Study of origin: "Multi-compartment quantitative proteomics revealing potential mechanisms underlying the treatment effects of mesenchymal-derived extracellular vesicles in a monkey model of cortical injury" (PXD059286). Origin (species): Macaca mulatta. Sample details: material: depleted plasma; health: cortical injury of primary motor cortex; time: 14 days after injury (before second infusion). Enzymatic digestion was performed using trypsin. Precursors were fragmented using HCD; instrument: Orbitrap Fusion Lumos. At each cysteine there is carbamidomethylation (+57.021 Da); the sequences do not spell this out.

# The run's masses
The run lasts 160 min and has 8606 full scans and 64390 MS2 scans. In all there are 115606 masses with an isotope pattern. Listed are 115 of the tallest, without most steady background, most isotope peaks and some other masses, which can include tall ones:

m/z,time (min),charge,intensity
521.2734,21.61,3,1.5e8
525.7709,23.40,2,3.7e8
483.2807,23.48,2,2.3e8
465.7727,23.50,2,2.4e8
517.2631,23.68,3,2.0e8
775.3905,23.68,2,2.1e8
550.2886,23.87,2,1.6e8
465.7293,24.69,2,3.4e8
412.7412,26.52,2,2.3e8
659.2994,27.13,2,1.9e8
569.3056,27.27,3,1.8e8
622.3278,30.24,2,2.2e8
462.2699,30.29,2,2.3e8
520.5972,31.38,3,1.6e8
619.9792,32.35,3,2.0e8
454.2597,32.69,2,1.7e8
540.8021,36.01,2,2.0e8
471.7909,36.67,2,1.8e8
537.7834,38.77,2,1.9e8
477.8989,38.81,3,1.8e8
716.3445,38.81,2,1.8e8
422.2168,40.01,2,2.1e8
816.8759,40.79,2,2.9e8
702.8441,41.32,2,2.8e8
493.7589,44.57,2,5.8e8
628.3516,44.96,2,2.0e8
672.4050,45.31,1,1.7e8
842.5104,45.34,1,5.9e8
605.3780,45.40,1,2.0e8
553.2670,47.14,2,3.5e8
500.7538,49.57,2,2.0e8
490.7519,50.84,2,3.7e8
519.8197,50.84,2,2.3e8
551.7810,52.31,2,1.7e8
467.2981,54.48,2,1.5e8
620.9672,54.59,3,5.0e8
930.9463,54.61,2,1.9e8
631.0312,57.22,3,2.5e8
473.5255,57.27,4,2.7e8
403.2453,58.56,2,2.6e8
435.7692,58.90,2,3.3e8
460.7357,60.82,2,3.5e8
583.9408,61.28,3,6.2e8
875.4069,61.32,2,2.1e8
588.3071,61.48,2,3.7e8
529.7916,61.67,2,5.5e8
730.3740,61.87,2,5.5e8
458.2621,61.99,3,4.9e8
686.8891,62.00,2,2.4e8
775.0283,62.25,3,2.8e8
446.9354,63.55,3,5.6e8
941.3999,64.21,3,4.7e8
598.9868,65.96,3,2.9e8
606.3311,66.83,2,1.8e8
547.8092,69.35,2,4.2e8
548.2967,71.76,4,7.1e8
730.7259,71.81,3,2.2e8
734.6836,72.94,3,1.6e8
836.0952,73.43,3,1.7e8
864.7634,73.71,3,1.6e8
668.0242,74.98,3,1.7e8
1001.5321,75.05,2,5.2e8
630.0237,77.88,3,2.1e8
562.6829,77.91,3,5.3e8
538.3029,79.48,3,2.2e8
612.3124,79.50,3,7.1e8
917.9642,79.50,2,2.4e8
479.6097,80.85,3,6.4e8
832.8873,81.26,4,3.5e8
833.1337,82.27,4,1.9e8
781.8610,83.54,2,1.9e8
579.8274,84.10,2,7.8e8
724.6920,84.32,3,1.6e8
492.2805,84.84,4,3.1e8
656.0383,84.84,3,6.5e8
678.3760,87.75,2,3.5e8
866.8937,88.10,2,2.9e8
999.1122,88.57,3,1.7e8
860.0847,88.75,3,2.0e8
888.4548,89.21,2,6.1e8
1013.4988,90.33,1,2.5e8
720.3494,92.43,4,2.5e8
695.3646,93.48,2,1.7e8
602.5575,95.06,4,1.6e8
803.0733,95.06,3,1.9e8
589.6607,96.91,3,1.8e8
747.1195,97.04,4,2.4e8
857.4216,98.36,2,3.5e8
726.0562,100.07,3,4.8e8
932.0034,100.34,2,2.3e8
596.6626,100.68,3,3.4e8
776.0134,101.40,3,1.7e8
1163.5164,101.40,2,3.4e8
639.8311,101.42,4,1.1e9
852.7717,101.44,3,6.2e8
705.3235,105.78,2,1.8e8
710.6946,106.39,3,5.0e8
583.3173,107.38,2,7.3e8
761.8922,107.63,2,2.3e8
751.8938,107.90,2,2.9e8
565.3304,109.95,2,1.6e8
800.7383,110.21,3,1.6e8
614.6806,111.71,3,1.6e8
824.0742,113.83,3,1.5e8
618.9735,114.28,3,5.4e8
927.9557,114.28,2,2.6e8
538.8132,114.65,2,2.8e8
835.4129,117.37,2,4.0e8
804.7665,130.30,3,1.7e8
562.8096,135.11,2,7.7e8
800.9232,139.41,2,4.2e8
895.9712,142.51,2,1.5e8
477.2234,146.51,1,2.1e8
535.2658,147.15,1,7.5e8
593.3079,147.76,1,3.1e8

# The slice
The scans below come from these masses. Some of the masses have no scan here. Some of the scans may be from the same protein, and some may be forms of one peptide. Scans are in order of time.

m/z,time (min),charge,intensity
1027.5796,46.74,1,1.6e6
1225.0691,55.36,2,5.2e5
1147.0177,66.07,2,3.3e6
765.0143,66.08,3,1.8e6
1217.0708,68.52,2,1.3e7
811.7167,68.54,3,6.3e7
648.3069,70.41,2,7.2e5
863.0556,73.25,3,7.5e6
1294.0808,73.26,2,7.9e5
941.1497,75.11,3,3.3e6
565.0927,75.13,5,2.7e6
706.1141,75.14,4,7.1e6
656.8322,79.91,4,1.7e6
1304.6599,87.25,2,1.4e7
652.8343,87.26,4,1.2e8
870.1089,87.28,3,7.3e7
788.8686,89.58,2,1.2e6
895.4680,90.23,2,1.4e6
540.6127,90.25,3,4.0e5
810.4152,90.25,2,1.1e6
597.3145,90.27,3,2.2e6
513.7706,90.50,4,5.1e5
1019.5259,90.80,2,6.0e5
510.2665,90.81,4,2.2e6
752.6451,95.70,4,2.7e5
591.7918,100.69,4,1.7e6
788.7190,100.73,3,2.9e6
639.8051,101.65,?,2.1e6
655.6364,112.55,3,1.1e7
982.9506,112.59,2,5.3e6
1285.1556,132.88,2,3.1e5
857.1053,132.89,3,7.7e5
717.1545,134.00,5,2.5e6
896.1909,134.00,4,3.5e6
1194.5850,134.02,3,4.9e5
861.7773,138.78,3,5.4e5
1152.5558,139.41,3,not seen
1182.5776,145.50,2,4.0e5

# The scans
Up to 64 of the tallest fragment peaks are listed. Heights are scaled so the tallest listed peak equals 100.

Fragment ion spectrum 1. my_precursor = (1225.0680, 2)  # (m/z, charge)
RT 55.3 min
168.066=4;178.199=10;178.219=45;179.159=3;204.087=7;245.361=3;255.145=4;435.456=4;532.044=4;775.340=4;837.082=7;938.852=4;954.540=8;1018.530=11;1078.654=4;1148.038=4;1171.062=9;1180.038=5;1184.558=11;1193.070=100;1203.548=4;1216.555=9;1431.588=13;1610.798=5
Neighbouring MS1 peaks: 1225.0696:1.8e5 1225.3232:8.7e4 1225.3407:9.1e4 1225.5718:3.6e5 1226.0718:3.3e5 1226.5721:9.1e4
Leading candidate: REECSIPVCGQDQVTVAM[Oxidation]TPR [tentative, 60%]
Protein: Prothrombin (EGK_06305, G7NDG8), if the peptide is right
Fragment assignments:
255.15 y2-17
775.34 b6
954.54 y9-64
1018.53 y9
1193.07 precursor-64^2+
1216.56 precursor-17^2+
1431.59 b12
1610.80 y15-64

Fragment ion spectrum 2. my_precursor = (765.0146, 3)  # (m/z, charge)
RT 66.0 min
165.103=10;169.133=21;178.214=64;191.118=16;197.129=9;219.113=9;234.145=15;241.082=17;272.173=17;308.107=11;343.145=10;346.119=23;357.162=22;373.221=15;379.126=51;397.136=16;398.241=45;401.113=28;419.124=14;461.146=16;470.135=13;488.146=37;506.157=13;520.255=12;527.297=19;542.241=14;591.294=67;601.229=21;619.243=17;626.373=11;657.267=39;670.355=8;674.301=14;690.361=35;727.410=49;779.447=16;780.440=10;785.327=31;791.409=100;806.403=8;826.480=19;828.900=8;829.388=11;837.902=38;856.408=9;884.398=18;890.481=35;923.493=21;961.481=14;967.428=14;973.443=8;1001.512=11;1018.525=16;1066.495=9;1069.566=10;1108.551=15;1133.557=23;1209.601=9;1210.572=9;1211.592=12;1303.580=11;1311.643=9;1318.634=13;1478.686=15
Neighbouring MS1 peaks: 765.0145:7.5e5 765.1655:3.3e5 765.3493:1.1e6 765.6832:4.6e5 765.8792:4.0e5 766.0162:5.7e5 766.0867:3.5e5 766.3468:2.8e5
Leading candidate: EECSIPVCGQDQVTVAM[Oxidation]TPR [confident, 99%]
Protein: Prothrombin (EGK_06305, G7NDG8)
Fragment assignments:
169.13 internal PV-28
197.13 internal PV
241.08 b2-18
272.17 y2
346.12 internal CGQ
357.16 internal PVC
373.22 y3
401.11 b3-18
419.12 b3
461.15 internal CGQD
488.15 b4-18
506.16 b4
520.26 y4
527.30 y5-64
542.24 internal PVCGQ
591.29 y5
601.23 b5-18
619.24 b5
657.27 internal PVCGQD
690.36 y6
727.41 y7-64
791.41 y7
826.48 y8-64
828.90 y15-18^2+
829.39 y15-17^2+
837.90 y15^2+
890.48 y8
1001.51 y9-17
1018.53 y9
1069.57 y10-64
1133.56 y10
1318.63 y12
1478.69 y13
Probable co-eluting peptide: FATTFYQHLADSK, charge 2, m/z 764.88; its peaks: b2 219.11, y2 234.15, y6 670.36, y8 961.48, y9 1108.55, y10 1209.60

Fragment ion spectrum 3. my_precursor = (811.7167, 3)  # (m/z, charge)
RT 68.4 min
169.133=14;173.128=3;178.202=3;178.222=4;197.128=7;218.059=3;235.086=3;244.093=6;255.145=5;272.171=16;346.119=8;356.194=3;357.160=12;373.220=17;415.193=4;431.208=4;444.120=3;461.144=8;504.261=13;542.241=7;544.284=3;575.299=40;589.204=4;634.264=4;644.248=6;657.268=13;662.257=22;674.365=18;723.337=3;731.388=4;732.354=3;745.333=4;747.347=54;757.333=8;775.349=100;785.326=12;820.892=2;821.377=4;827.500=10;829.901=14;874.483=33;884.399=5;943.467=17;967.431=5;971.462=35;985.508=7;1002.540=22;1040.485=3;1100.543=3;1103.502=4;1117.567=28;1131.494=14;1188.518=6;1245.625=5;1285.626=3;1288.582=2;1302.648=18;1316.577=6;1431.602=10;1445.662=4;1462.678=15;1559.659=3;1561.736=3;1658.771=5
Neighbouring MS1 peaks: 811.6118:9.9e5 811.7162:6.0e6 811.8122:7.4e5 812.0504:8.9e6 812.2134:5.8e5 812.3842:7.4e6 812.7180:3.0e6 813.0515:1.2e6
Leading candidate: REECSIPVCGQDQVTVAMTPR [confident, 99%]
Protein: Prothrombin (EGK_06305, G7NDG8)
Fragment assignments:
169.13 internal PV-28
197.13 internal PV
218.06 internal CG
244.09 internal QD
255.15 y2-17
272.17 y2
346.12 internal CGQ
356.19 y3-17
357.16 internal PVC
373.22 y3
415.19 b3
461.14 internal CGQD
504.26 y4
542.24 internal PVCGQ
575.30 y5
634.26 a5
644.25 b5-18
657.27 internal PVCGQD
662.26 b5
674.37 y6
757.33 b6-18
820.89 y15-18^2+
829.90 y15^2+
874.48 y8
943.47 a8
971.46 b8
985.51 y9-17
1002.54 y9
1100.54 y10-17
1103.50 a9
1117.57 y10
1131.49 b9
1188.52 b10
1245.63 y11
1285.63 y12-17
1288.58 a11
1302.65 y12
1316.58 b11
1431.60 b12
1445.66 y13-17
1462.68 y13
1559.66 b13
1561.74 y14

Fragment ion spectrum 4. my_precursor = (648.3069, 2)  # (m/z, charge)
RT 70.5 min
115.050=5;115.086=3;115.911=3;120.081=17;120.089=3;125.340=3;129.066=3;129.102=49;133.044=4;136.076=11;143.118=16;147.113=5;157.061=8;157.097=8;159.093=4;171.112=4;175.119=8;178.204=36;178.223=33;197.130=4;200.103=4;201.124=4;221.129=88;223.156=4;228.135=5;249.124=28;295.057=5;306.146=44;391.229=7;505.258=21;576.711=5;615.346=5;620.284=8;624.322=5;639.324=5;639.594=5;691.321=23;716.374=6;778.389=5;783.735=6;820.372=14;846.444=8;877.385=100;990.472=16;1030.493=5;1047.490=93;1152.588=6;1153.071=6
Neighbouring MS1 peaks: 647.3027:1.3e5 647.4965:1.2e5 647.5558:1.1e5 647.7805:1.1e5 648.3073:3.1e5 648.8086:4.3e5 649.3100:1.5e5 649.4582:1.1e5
Leading candidate: TFGLGEADCGLR [confident, 99%]
Protein: Prothrombin (EGK_06305, G7NDG8)
Fragment assignments:
120.08 imm(F)
133.04 imm(C(cam))
143.12 internal GL-28
171.11 internal GL
175.12 y1
221.13 a2
228.14 internal GLG
249.12 b2
306.15 b3
505.26 y4
620.28 y5
691.32 y6
820.37 y7
877.39 y8
990.47 y9
1047.49 y10

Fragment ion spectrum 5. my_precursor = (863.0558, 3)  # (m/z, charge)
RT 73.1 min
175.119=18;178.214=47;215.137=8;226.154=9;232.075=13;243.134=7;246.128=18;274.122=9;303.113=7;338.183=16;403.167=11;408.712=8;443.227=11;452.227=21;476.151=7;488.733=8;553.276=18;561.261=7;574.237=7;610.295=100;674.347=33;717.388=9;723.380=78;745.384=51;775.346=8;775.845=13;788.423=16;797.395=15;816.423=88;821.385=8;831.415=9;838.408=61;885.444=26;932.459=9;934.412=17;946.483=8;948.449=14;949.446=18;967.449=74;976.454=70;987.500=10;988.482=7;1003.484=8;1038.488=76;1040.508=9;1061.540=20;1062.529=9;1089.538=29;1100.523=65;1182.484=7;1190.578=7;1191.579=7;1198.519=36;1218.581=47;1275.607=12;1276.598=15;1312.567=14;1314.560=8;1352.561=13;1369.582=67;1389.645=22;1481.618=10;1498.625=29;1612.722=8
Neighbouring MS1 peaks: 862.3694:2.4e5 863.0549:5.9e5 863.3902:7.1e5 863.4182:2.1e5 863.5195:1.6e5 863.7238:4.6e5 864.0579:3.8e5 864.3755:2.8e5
Leading candidate: TSRDTLAACLEGNCAEDLGTNYR [confident, 99%]
Protein: Prothrombin (EGK_06305, G7NDG8)
Fragment assignments:
175.12 y1
215.14 internal TL
232.08 internal AC
243.13 internal LE
246.13 internal CL-28
274.12 internal CL
303.11 internal AAC
338.18 y2
403.17 internal CLE
408.71 b8^2+
452.23 y3
488.73 b9^2+
553.28 y4
561.26 b5
610.30 y5
674.35 b6
717.39 a7
723.38 y6
745.38 b7
775.35 b14^2+
775.85 b14^2+ isotope
788.42 a8
816.42 b8
821.39 y7-17
838.41 y7
949.45 y8-18
967.45 y8
976.45 b9
1038.49 y9
1061.54 a10
1089.54 b10
1190.58 a11
1191.58 a11 isotope
1198.52 y10
1218.58 b11
1275.61 b12
1312.57 y11
1352.56 y12-17
1369.58 y12
1389.65 b13
1498.63 y13

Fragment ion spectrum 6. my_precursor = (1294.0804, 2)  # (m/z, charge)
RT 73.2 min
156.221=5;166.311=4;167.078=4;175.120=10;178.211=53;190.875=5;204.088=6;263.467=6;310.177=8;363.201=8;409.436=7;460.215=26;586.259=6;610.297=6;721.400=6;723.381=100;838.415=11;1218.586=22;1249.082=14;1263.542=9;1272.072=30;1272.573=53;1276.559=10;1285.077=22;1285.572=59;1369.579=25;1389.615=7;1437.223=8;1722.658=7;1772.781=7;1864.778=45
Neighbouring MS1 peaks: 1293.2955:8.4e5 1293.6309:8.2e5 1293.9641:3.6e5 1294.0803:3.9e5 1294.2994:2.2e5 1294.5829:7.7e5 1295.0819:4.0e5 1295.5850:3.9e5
The same neutral mass as scan 5, in a different charge state and at about the same time. Shared peaks include scan 5's b11, y1, y5, y6, y7 and y12.
Leading candidate: TSRDTLAACLEGNCAEDLGTNYR [fairly confident, 90%]
Protein: Prothrombin (EGK_06305, G7NDG8)
Fragment assignments:
175.12 y1
460.22 b4
610.30 y5
723.38 y6
838.42 y7
1218.59 b11
1285.08 precursor-18^2+
1285.57 precursor-17^2+
1369.58 y12
1864.78 b17

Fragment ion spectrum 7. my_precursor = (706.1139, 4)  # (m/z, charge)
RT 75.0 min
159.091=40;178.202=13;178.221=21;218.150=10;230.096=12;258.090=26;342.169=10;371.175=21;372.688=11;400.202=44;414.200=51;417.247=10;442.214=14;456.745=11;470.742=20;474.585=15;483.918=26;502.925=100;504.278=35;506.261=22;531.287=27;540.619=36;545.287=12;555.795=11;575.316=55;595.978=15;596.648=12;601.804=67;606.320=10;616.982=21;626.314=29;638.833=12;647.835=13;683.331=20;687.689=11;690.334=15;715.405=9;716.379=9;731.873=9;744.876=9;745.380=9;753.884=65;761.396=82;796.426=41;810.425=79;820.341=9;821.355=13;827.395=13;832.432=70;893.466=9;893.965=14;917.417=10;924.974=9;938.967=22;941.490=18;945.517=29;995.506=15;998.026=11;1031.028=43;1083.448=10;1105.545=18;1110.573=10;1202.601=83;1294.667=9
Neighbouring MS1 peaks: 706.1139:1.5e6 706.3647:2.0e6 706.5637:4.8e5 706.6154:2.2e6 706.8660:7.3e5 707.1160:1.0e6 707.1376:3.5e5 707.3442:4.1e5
Leading candidate: GRQYQGHLAVTTHGLPCLAWASAQAK [confident, 99%]
Protein: Prothrombin (EGK_06305, G7NDG8)
Fragment assignments:
159.09 imm(W)
218.15 y2
230.10 internal PC-28
258.09 internal PC
371.18 internal LPC
372.69 y7-17^2+
414.20 b7^2+
417.25 y4
442.21 internal PCLA
470.74 b8^2+
483.92 b13^3+
502.93 b14^3+
504.28 y5
506.26 b9^2+
540.62 b15^3+
555.80 b10^2+
575.32 y6
601.80 y11^2+
606.32 b11^2+
626.31 b17^3+
647.84 b12-18^2+
687.69 b19^3+
690.33 b6
744.88 b14-18^2+
745.38 b14-18^2+ isotope
753.88 b14^2+
761.40 y7
810.43 b15^2+
827.40 b7
832.43 y8
938.97 b17^2+
941.49 y18^2+
945.52 y9
995.51 b18^2+
998.03 y19^2+
1031.03 b19^2+
1105.55 y10
1110.57 b10
1202.60 y11
1294.67 b12-18

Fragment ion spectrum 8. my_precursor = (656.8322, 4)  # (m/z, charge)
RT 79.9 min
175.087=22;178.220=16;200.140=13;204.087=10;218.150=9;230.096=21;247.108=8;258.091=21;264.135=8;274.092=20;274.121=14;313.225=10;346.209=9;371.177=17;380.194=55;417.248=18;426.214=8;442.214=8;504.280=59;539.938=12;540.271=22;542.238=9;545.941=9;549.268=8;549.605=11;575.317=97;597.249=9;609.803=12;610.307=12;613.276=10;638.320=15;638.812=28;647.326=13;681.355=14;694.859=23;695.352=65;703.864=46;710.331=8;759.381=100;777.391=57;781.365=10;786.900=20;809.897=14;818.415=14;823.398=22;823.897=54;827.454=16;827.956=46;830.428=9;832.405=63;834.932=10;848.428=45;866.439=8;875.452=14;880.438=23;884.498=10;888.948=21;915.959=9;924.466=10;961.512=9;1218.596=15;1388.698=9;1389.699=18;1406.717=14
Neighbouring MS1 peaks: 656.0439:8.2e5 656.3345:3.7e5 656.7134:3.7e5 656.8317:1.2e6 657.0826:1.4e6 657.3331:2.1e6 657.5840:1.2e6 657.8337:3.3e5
Leading candidate: QYQGHLAVTTHGLPCLAW[Oxidation]ASAQAK [tentative, 40%]
Protein: Prothrombin (EGK_06305, G7NDG8), if the peptide is right
Fragment assignments:
200.14 y2-18
218.15 y2
230.10 internal PC-28
258.09 internal PC
264.14 a2
274.12 b2-18
346.21 y3
371.18 internal LPC
380.19 y7-18^2+
417.25 y4
442.21 internal PCLA
504.28 y5
575.32 y6
609.80 y11^2+
610.31 y11^2+ isotope
638.32 b12-18^2+
638.81 b12-17^2+
647.33 b12^2+
694.86 y13^2+
695.35 b13-17^2+
703.86 b13^2+
710.33 b6-17
759.38 y7-18
777.39 y7
781.37 b7-17
823.40 b15-18^2+
823.90 b15-17^2+
832.41 b15^2+
848.43 y8
880.44 b8-17
888.95 b16^2+
915.96 b17-17^2+
924.47 b17^2+
961.51 y9
1218.60 y11
1388.70 y13
1389.70 b13-17
1406.72 b13

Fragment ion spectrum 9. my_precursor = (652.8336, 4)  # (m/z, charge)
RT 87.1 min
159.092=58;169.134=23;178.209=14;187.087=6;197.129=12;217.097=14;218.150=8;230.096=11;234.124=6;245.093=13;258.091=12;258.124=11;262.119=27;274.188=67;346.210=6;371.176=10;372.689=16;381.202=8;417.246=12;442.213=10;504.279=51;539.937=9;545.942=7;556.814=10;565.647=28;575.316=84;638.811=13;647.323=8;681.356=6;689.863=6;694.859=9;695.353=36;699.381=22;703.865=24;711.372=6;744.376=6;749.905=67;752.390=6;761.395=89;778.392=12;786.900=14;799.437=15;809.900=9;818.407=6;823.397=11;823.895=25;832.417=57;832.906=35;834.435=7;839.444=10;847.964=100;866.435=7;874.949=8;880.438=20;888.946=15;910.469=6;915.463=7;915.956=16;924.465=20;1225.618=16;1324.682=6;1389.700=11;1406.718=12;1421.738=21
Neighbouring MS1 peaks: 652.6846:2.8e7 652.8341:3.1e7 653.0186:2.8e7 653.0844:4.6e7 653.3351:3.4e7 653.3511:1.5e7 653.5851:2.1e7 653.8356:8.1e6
Compared with scan 7, this peptide measures about 213.12 Da lighter. The peaks in common include scan 7's y2, y4, y5, y6 and y7. Shifted by that mass, divided by the ion's charge: that scan's b14^2+ to 647.32 (b12^2+ here), b15^2+ to 703.87 (b13^2+ here), b18^2+ to 888.95 (b16^2+ here), b19^2+ to 924.47 (b17^2+ here).
Leading candidate: QYQGHLAVTTHGLPCLAWASAQAK [fairly confident, 90%]
Protein: Prothrombin (EGK_06305, G7NDG8)
Fragment assignments:
159.09 imm(W)
218.15 y2
230.10 internal PC-28
258.09 internal PC
258.12 internal AW
346.21 y3
371.18 internal LPC
372.69 y7-17^2+
381.20 y7^2+
417.25 y4
442.21 internal PCLA
504.28 y5
575.32 y6
638.81 b12-17^2+
647.32 b12^2+
694.86 b13-18^2+
695.35 b13-17^2+
703.87 b13^2+
711.37 y20^3+
744.38 y7-17
752.39 b14^2+
761.40 y7
823.40 b15-18^2+
823.90 b15-17^2+
880.44 b8-17
888.95 b16^2+
915.46 b17-18^2+
915.96 b17-17^2+
924.47 b17^2+
1389.70 b13-17
1406.72 b13

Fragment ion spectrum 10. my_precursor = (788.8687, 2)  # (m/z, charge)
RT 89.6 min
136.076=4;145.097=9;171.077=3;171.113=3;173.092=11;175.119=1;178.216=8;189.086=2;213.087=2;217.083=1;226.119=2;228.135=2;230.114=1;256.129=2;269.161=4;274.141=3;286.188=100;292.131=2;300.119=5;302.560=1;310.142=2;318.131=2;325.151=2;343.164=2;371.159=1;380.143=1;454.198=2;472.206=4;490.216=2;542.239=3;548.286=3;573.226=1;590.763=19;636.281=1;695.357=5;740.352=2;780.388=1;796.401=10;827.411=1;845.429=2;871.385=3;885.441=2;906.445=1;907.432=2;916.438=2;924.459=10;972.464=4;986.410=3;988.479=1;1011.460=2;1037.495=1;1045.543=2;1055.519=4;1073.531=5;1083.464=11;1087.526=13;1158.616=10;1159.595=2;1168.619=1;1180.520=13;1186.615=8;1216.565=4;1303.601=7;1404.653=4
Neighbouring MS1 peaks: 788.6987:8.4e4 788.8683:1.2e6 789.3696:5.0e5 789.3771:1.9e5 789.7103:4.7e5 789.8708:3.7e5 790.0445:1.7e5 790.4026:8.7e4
Leading candidate: TATSEYQTFFDPR[Methyl] [leaning, 70%]
Protein: Prothrombin (EGK_06305, G7NDG8), if the peptide is right
Fragment assignments:
136.08 imm(Y)
145.10 a2
171.08 internal TS-18
173.09 b2
189.09 internal TS
213.09 internal DP
217.08 internal SE
230.11 internal QT
256.13 b3-18
269.16 y2-17
274.14 b3
286.19 y2
292.13 internal YQ
300.12 internal TSE-18
318.13 internal TSE
343.16 b4-18
472.21 b5-18
490.22 b5
548.29 y4
695.36 y5
796.40 y6
906.45 y7-18
907.43 y7-17
924.46 y7
1087.53 y8
1216.57 y9
1303.60 y10
1404.65 y11

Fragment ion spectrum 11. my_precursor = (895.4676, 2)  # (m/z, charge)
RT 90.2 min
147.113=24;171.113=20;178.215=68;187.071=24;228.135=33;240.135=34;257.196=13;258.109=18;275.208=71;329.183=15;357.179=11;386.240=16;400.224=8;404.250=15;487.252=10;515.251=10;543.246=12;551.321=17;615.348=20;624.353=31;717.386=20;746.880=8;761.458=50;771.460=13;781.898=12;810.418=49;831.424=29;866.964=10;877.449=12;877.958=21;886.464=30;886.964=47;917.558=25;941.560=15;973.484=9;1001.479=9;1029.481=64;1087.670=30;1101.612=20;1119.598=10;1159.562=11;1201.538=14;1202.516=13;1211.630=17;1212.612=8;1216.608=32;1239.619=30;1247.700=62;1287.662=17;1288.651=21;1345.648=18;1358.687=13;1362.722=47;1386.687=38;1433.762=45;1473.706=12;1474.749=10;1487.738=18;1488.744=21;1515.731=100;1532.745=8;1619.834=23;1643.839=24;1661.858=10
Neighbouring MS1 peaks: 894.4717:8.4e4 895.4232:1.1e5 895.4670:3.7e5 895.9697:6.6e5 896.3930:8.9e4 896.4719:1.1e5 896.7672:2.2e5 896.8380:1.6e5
Leading candidate: GLGEADCGLRPLFEKK [confident, 99%]
Protein: Prothrombin (EGK_06305, G7NDG8)
Fragment assignments:
147.11 y1
171.11 b2
187.07 internal GE
228.14 b3
257.20 y2-18
258.11 internal GEA
275.21 y2
329.18 a4
357.18 b4
386.24 y3-18
404.25 y3
515.25 b10^2+
543.25 b6
551.32 y4
615.35 y10-18^2+
624.35 y10^2+
717.39 y12^2+
761.46 y6
781.90 y13^2+
810.42 y14^2+
866.96 y15^2+
886.46 precursor-18^2+
886.96 precursor-17^2+
917.56 y7
1029.48 b10
1087.67 y9
1211.63 a12
1239.62 b12
1247.70 y10
1358.69 a13
1362.72 y11
1386.69 b13
1433.76 y12
1487.74 a14
1488.74 a14 isotope
1515.73 b14
1619.83 y14
1643.84 b15

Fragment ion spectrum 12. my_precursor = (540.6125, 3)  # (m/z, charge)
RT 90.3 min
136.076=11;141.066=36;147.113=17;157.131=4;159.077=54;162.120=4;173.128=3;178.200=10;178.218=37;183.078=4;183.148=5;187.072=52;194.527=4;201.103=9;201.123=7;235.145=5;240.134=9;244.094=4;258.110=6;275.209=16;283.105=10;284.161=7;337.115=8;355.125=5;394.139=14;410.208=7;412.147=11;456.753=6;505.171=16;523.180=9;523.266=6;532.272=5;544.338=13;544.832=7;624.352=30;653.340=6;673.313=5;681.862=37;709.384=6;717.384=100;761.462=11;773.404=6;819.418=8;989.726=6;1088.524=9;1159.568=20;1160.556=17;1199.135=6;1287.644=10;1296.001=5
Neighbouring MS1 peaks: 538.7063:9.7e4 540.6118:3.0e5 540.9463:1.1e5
Against scan 11, the neutral mass is about 170.10 Da lighter. The two peak together, so the shorter may have broken off the longer in the ion source. Recurring here: scan 11's y1, y2, y6, y10^2+ and y12^2+. Moved by the same mass: scan 11's b4 to 187.07 (b2 here).
Leading candidate: GEADCGLRPLFEKK [confident, 99%]
Protein: Prothrombin (EGK_06305, G7NDG8)
Fragment assignments:
147.11 y1
159.08 a2
187.07 b2
258.11 b3
275.21 y2
355.13 b4-18
544.34 y9^2+
624.35 y10^2+
673.31 b12^2+
681.86 y11^2+
717.38 y12^2+
761.46 y6
773.40 y13-17^2+

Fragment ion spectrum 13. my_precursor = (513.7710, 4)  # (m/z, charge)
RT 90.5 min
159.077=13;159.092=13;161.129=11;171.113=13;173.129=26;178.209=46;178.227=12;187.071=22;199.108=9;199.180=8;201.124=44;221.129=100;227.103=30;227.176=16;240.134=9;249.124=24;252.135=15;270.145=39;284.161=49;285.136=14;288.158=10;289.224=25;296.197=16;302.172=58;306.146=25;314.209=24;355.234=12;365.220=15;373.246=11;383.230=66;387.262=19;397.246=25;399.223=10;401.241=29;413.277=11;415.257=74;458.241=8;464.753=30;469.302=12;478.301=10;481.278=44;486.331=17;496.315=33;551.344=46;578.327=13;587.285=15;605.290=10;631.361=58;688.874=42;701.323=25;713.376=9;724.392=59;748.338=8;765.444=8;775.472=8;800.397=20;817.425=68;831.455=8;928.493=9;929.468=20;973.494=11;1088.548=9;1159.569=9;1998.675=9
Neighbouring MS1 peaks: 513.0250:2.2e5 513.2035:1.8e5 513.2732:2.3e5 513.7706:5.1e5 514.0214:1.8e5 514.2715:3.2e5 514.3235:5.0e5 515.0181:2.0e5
Leading candidate: TFGLGEADCGLRPLFEK[Methyl]K [tentative, 60%]; or TFGLGEADCGLRPLFEKK[Methyl] [doubtful, 30%]
These differ only in where the modification sits.
Protein: Prothrombin (EGK_06305, G7NDG8)
Fragment assignments, assuming the first:
201.12 y3-17^2+
221.13 a2
249.12 b2
289.22 y2
306.15 b3
401.24 y3-17
458.24 b5-18
551.34 y9^2+
587.29 b6-18
605.29 b6
631.36 y10^2+
688.87 y11^2+
724.39 y12^2+
775.47 y6
817.43 y14^2+

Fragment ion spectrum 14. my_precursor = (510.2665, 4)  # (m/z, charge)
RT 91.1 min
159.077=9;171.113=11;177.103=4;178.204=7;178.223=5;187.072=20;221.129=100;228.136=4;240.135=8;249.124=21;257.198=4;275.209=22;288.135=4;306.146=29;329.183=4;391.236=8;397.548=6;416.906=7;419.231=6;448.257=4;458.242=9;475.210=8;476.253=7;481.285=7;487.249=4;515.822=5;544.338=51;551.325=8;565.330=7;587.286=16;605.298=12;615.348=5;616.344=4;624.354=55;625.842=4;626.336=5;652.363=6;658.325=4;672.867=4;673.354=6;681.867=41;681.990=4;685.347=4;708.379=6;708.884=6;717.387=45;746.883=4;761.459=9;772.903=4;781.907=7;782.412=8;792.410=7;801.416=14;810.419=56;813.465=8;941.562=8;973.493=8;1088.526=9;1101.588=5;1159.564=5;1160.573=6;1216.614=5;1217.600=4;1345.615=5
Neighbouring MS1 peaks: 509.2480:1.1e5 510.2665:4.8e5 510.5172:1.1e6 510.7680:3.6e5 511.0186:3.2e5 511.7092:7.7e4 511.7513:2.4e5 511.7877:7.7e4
Relative to scan 11, this peptide measures about 248.12 Da heavier. The peaks in common include scan 11's y2, y4, y6, y10^2+, y12^2+, y13^2+ and y14^2+. Moved by the same mass: scan 11's b2 to 419.23 (b4 here), b3 to 476.25 (b5 here), b4 to 605.30 (b6 here).
Leading candidate: TFGLGEADCGLRPLFEKK [confident, 99%]
Protein: Prothrombin (EGK_06305, G7NDG8)
Fragment assignments:
159.08 internal GE-28
171.11 internal GL
187.07 internal GE
221.13 a2
228.14 internal GLG
249.12 b2
257.20 y2-18
275.21 y2
288.14 b3-18
306.15 b3
391.24 a4
419.23 b4
448.26 a5
458.24 b5-18
476.25 b5
487.25 internal CGLR
515.82 y8^2+
544.34 y9^2+
551.33 y4
587.29 b6-18
605.30 b6
615.35 y10-18^2+
624.35 y10^2+
658.33 b7-18
672.87 y11-18^2+
673.35 y11-17^2+
681.87 y11^2+
708.38 y12-18^2+
708.88 y12-18^2+ isotope
717.39 y12^2+
761.46 y6
772.90 y13-18^2+
781.91 y13^2+
782.41 y13^2+ isotope
801.42 y14-18^2+
810.42 y14^2+

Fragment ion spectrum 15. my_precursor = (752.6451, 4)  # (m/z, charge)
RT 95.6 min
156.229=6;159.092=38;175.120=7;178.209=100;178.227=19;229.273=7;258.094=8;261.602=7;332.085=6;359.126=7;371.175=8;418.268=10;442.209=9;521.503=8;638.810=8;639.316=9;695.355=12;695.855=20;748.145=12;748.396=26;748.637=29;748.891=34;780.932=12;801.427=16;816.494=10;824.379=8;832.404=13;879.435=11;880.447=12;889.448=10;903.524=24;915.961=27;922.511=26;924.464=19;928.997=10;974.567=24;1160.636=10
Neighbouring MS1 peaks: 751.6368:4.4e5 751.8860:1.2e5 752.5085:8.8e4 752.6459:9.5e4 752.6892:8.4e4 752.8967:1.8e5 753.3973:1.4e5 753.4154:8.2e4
Relative to scan 9, this peptide measures about 399.25 Da heavier. Shared peaks include that scan's b17^2+. Moved by the same mass: that scan's y4 to 816.49 (y8 here), y5 to 903.52 (y9 here), y6 to 974.57 (y10 here), y7 to 1160.64 (y11 here).
Leading candidate: QYQGHLAVTTHGLPCLAWASAQAKALSK [fairly confident, 90%]
Protein: Prothrombin (EGK_06305, G7NDG8)
Fragment assignments:
159.09 imm(W)
371.18 internal LPC
418.27 y4
442.21 internal PCLA
638.81 b12-17^2+
639.32 b12-17^2+ isotope
695.36 b13-17^2+
695.86 b13-17^2+ isotope
748.15 precursor-18^4+
748.40 precursor-17^4+
801.43 y15^2+
816.49 y8
832.40 b15^2+
903.52 y9
924.46 b17^2+
974.57 y10
1160.64 y11

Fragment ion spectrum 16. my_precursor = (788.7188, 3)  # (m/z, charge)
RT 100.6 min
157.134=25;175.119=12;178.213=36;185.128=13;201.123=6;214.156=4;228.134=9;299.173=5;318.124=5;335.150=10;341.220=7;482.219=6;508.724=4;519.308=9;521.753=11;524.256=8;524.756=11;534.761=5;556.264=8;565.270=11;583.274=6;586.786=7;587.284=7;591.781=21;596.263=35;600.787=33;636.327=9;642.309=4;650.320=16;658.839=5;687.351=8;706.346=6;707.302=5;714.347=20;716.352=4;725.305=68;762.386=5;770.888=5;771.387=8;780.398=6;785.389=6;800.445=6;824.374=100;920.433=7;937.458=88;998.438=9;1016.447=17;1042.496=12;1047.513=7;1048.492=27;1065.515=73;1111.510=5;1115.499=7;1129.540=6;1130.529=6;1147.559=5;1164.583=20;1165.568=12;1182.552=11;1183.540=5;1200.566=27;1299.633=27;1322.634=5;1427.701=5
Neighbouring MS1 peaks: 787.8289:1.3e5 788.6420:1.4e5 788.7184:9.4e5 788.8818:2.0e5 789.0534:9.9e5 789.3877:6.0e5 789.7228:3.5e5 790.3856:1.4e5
Leading candidate: ALSKHQDFDSAVQLVENFCR [confident, 99%]
Protein: Prothrombin (EGK_06305, G7NDG8)
Fragment assignments:
157.13 a2
175.12 y1
185.13 b2
201.12 internal LS
228.13 internal VQ
299.17 internal AVQ
318.12 y2-17
335.15 y2
341.22 internal VQL
482.22 y3
519.31 b5-18
521.75 b9^2+
524.26 y8-18^2+
556.26 b10-18^2+
565.27 b10^2+
591.78 b11-18^2+
596.26 y4
600.79 b11^2+
650.32 b12^2+
707.30 y5-18
714.35 b13^2+
725.31 y5
762.39 b7-18
770.89 b14^2+
771.39 b14^2+ isotope
780.40 b7
824.37 y6
920.43 y7-17
937.46 y7
1042.50 b9
1047.51 y8-18
1048.49 y8-17
1065.52 y8
1111.51 b10-18
1129.54 b10
1147.56 y9-17
1164.58 y9
1182.55 b11-18
1183.54 b11-17
1200.57 b11
1299.63 b12
1427.70 b13

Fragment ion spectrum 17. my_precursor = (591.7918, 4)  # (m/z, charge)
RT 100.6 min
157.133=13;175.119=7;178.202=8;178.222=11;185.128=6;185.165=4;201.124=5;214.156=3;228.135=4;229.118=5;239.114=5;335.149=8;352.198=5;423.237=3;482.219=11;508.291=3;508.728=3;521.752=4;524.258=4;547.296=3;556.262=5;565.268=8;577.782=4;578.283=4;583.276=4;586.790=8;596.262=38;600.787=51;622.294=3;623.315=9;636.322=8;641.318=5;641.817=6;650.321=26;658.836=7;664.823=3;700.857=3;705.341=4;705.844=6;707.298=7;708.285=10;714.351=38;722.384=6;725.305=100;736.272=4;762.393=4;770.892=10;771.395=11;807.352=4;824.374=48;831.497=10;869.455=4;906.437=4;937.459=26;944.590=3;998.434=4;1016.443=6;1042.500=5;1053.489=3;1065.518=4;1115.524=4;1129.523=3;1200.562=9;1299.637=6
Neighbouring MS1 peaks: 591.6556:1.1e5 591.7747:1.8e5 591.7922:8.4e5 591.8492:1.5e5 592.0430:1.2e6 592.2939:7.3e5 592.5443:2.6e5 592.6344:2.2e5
The same neutral mass as scan 16, at another charge and at about the same time. Recurring here: that scan's y1, y2, y3, y4, y5, y6, y7 and y8.
Leading candidate: ALSKHQDFDSAVQLVENFCR [confident, 99%]
Protein: Prothrombin (EGK_06305, G7NDG8)
Fragment assignments:
157.13 a2
175.12 y1
185.13 b2
201.12 internal LS
228.14 internal VQ
229.12 internal VE
335.15 y2
482.22 y3
521.75 b9^2+
524.26 y8-18^2+
556.26 b10-18^2+
565.27 b10^2+
596.26 y4
600.79 b11^2+
641.32 b12-18^2+
641.82 b12-18^2+ isotope
650.32 b12^2+
705.34 b13-18^2+
705.84 b13-17^2+
707.30 y5-18
708.29 y5-17
714.35 b13^2+
725.31 y5
762.39 b7-18
770.89 b14^2+
771.40 b14^2+ isotope
807.35 y6-17
824.37 y6
937.46 y7
1042.50 b9
1065.52 y8
1129.52 b10
1200.56 b11
1299.64 b12

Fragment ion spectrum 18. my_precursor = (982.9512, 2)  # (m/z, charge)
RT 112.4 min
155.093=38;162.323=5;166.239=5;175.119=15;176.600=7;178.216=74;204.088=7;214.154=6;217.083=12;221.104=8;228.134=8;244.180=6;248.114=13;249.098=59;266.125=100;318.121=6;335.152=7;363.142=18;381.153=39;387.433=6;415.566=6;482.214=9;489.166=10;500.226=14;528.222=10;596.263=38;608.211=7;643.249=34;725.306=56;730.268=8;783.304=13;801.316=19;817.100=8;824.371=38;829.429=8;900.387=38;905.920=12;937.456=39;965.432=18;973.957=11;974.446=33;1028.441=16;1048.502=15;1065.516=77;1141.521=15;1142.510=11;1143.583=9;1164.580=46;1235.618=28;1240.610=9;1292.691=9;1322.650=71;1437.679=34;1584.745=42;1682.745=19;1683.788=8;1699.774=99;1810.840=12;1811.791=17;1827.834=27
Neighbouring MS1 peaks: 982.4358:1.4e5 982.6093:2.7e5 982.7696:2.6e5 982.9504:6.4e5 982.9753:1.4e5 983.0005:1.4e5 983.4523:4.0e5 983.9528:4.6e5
Compared with scan 16, this peptide measures about 399.25 Da lighter. Shared peaks include scan 16's y2, y3, y4, y5, y6, y7, y8 and y9. Shifted by that mass: scan 16's b7 to 381.15 (b3 here), b9 to 643.25 (b5 here), b11 to 801.32 (b7 here), b12 to 900.39 (b8 here), b13 to 1028.44 (b9 here).
Leading candidate: HQDFDSAVQLVENFCR [confident, 99%]
Protein: Prothrombin (EGK_06305, G7NDG8)
Fragment assignments:
175.12 y1
228.13 internal VQ
248.11 b2-18
249.10 b2-17
266.13 b2
318.12 y2-17
335.15 y2
363.14 b3-18
381.15 b3
482.21 y3
500.23 a4
528.22 b4
596.26 y4
643.25 b5
725.31 y5
730.27 b6
783.30 b7-18
801.32 b7
824.37 y6
900.39 b8
905.92 y15-17^2+
937.46 y7
973.96 precursor-18^2+
974.45 precursor-17^2+
1028.44 b9
1048.50 y8-17
1065.52 y8
1141.52 b10
1164.58 y9
1235.62 y10
1240.61 b11
1322.65 y11
1437.68 y12
1584.75 y13
1682.75 y14-17
1699.77 y14
1827.83 y15

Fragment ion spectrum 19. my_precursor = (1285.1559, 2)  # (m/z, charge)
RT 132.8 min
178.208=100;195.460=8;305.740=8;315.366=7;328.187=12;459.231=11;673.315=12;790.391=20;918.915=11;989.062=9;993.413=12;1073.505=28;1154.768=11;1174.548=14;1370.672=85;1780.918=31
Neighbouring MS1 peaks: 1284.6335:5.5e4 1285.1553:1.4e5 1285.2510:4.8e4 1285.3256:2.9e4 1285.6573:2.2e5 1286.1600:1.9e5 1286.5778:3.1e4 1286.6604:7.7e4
Leading candidate: DIVMTQTPLSLPVTPGEPASISCR [fairly confident, 90%]
Protein: Ig-like domain-containing protein (A0A5F8ABM3)
Fragment assignments:
328.19 b3
459.23 b4
790.39 y7
1073.51 y10
1174.55 y11
1370.67 y13
1780.92 y17

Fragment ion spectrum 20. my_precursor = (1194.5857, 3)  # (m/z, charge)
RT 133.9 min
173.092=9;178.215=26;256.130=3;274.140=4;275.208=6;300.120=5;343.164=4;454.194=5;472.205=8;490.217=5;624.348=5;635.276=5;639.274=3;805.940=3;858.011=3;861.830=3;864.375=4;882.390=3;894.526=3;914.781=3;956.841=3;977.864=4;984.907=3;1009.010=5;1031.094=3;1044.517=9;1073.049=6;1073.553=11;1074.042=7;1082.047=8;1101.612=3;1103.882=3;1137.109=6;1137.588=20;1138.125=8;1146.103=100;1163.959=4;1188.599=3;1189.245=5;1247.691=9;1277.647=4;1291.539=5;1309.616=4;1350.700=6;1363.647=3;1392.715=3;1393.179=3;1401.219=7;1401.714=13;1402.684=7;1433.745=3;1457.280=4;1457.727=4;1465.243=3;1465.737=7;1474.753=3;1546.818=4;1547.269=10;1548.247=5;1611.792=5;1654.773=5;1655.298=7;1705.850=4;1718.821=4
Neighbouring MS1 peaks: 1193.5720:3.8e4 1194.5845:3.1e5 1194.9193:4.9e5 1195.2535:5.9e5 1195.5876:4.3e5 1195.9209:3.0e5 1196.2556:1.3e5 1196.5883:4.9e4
Against scan 11, the neutral mass is about 1791.81 Da heavier. The peaks in common include that scan's y2, y10, y10^2+ and y12.
Leading candidate: TATSEYQTFFDPRTFGLGEADCGLRPLFEKK [fairly confident, 90%]
Protein: Prothrombin (EGK_06305, G7NDG8)
Fragment assignments:
173.09 b2
256.13 b3-18
274.14 b3
275.21 y2
343.16 b4-18
472.21 b5-18
490.22 b5
624.35 y10^2+
635.28 b6-18
864.38 b8-18
882.39 b8
1137.11 y20-18^2+
1137.59 y20-17^2+
1146.10 y20^2+
1188.60 precursor-18^3+
1247.69 y10
1291.54 b11
1350.70 y23^2+
1392.72 y24-17^2+
1401.22 y24^2+
1401.71 y24^2+ isotope
1433.75 y12
1465.24 y25^2+
1465.74 y25^2+ isotope
1654.77 y28^2+

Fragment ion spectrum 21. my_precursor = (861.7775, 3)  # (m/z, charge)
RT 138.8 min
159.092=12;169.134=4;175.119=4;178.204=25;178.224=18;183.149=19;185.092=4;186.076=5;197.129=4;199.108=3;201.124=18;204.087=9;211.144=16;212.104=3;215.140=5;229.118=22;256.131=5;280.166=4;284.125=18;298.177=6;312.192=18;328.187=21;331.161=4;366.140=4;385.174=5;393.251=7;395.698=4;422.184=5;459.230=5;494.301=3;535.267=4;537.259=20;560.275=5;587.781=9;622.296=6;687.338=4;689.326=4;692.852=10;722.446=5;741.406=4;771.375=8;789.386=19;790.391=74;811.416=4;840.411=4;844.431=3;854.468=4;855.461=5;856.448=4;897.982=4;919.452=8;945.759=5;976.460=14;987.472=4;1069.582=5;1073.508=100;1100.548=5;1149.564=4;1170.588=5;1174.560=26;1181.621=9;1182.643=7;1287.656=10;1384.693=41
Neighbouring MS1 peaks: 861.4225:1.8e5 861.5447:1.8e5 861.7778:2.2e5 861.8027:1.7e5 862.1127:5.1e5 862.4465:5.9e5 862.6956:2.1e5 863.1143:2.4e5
Leading candidate: none found

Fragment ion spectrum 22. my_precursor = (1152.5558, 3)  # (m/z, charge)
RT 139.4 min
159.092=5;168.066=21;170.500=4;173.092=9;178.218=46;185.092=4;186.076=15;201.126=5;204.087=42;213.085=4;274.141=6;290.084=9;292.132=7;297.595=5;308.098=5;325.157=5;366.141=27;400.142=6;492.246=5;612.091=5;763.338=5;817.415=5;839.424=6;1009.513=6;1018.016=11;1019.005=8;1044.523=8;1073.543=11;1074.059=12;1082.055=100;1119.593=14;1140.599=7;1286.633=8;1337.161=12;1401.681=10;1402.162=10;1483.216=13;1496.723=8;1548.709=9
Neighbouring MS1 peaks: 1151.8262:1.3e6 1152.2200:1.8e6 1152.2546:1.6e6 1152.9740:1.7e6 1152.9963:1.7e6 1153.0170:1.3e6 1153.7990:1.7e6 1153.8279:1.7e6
Leading candidate: TATSEYQTFFDPRTFGLGEADCGLRPLFEK via the M+2 peak [tentative, 50%]; or TATSEYQ[Deamidated]TFFDPRTFGLGEADCGLRPLFEK via the M+1 peak [doubtful, 10%]
A deamidated peptide is hard to tell from a heavier isotope of the unmodified one.
Protein: Prothrombin (EGK_06305, G7NDG8), if the peptide is right
Fragment assignments, assuming the first:
173.09 b2
274.14 b3
1073.54 y19-17^2+
1082.06 y19^2+
1119.59 y9
1286.63 y22^2+
1337.16 y23^2+

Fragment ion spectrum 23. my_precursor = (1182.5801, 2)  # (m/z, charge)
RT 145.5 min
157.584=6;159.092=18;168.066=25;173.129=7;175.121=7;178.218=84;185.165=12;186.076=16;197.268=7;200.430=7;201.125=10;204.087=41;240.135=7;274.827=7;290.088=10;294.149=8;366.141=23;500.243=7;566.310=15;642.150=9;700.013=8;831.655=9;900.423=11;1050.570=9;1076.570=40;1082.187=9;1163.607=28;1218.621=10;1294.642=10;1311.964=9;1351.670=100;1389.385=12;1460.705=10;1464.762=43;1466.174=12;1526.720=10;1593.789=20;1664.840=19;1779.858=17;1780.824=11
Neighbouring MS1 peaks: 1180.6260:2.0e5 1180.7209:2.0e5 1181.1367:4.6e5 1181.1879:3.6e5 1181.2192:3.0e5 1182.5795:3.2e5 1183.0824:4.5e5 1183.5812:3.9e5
Leading candidate: IVEGWDAEIGMSPWQVMLFR [confident, 99%]
Protein: Prothrombin (EGK_06305, G7NDG8)
Fragment assignments:
159.09 imm(W)
175.12 y1
185.17 a2
566.31 y4
900.42 b8
1076.57 y8
1163.61 y9
1294.64 y10
1351.67 y11
1464.76 y12
1593.79 y13
1664.84 y14
1779.86 y15
1780.82 b16-18

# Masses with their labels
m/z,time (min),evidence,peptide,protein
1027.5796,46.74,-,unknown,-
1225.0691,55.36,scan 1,REECSIPVCGQDQVTVAM[Oxidation]TPR (uncertain),"Prothrombin (G7NDG8), if the peptide is right"
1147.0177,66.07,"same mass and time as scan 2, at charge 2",EECSIPVCGQDQVTVAM[Oxidation]TPR,Prothrombin (G7NDG8)
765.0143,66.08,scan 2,EECSIPVCGQDQVTVAM[Oxidation]TPR,Prothrombin (G7NDG8)
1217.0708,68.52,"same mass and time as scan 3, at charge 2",REECSIPVCGQDQVTVAMTPR,Prothrombin (G7NDG8)
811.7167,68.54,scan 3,REECSIPVCGQDQVTVAMTPR,Prothrombin (G7NDG8)
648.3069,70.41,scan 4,TFGLGEADCGLR,Prothrombin (G7NDG8)
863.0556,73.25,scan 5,TSRDTLAACLEGNCAEDLGTNYR,Prothrombin (G7NDG8)
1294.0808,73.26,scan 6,TSRDTLAACLEGNCAEDLGTNYR,Prothrombin (G7NDG8)
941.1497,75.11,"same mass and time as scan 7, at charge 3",GRQYQGHLAVTTHGLPCLAWASAQAK,Prothrombin (G7NDG8)
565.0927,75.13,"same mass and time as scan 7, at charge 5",GRQYQGHLAVTTHGLPCLAWASAQAK,Prothrombin (G7NDG8)
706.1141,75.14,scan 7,GRQYQGHLAVTTHGLPCLAWASAQAK,Prothrombin (G7NDG8)
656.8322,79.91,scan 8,QYQGHLAVTTHGLPCLAW[Oxidation]ASAQAK (only a guess),"Prothrombin (G7NDG8), if the peptide is right"
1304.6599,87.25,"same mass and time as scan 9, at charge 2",QYQGHLAVTTHGLPCLAWASAQAK,Prothrombin (G7NDG8)
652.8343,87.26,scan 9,QYQGHLAVTTHGLPCLAWASAQAK,Prothrombin (G7NDG8)
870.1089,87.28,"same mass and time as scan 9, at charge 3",QYQGHLAVTTHGLPCLAWASAQAK,Prothrombin (G7NDG8)
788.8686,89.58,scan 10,TATSEYQTFFDPR[Methyl] (uncertain),"Prothrombin (G7NDG8), if the peptide is right"
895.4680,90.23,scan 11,GLGEADCGLRPLFEKK,Prothrombin (G7NDG8)
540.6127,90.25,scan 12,GEADCGLRPLFEKK,Prothrombin (G7NDG8)
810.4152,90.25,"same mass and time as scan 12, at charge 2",GEADCGLRPLFEKK,Prothrombin (G7NDG8)
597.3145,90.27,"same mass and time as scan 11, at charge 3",GLGEADCGLRPLFEKK,Prothrombin (G7NDG8)
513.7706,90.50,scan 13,TFGLGEADCGLRPLFEK[Methyl]K (site uncertain),Prothrombin (G7NDG8)
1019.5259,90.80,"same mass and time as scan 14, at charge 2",TFGLGEADCGLRPLFEKK,Prothrombin (G7NDG8)
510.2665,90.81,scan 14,TFGLGEADCGLRPLFEKK,Prothrombin (G7NDG8)
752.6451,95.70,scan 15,QYQGHLAVTTHGLPCLAWASAQAKALSK,Prothrombin (G7NDG8)
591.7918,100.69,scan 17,ALSKHQDFDSAVQLVENFCR,Prothrombin (G7NDG8)
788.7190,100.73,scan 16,ALSKHQDFDSAVQLVENFCR,Prothrombin (G7NDG8)
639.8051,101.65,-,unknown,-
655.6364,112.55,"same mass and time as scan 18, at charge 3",HQDFDSAVQLVENFCR,Prothrombin (G7NDG8)
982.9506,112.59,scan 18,HQDFDSAVQLVENFCR,Prothrombin (G7NDG8)
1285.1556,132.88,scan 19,DIVMTQTPLSLPVTPGEPASISCR,Ig-like domain-containing protein (A0A5F8ABM3)
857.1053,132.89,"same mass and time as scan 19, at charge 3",DIVMTQTPLSLPVTPGEPASISCR,Ig-like domain-containing protein (A0A5F8ABM3)
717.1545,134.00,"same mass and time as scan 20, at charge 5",TATSEYQTFFDPRTFGLGEADCGLRPLFEKK,Prothrombin (G7NDG8)
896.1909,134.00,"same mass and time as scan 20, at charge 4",TATSEYQTFFDPRTFGLGEADCGLRPLFEKK,Prothrombin (G7NDG8)
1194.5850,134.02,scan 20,TATSEYQTFFDPRTFGLGEADCGLRPLFEKK,Prothrombin (G7NDG8)
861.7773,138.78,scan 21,unknown,-
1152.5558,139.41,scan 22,TATSEYQTFFDPRTFGLGEADCGLRPLFEK via the M+2 peak (uncertain),"Prothrombin (G7NDG8), if the peptide is right"
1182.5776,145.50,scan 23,IVEGWDAEIGMSPWQVMLFR,Prothrombin (G7NDG8)

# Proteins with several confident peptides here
- Scans 2, 3, 4, 5, 6, 7, 9, 11, 12, 13, 14, 15, 16, 17, 18, 20 and 23: 14 peptides of Prothrombin (EGK_06305, G7NDG8). These scans cover residues 96-118, 179-199, 216-261, 313-343 and 362-381 of its 620 residues. Scans 1, 8, 10 and 22 may belong here too.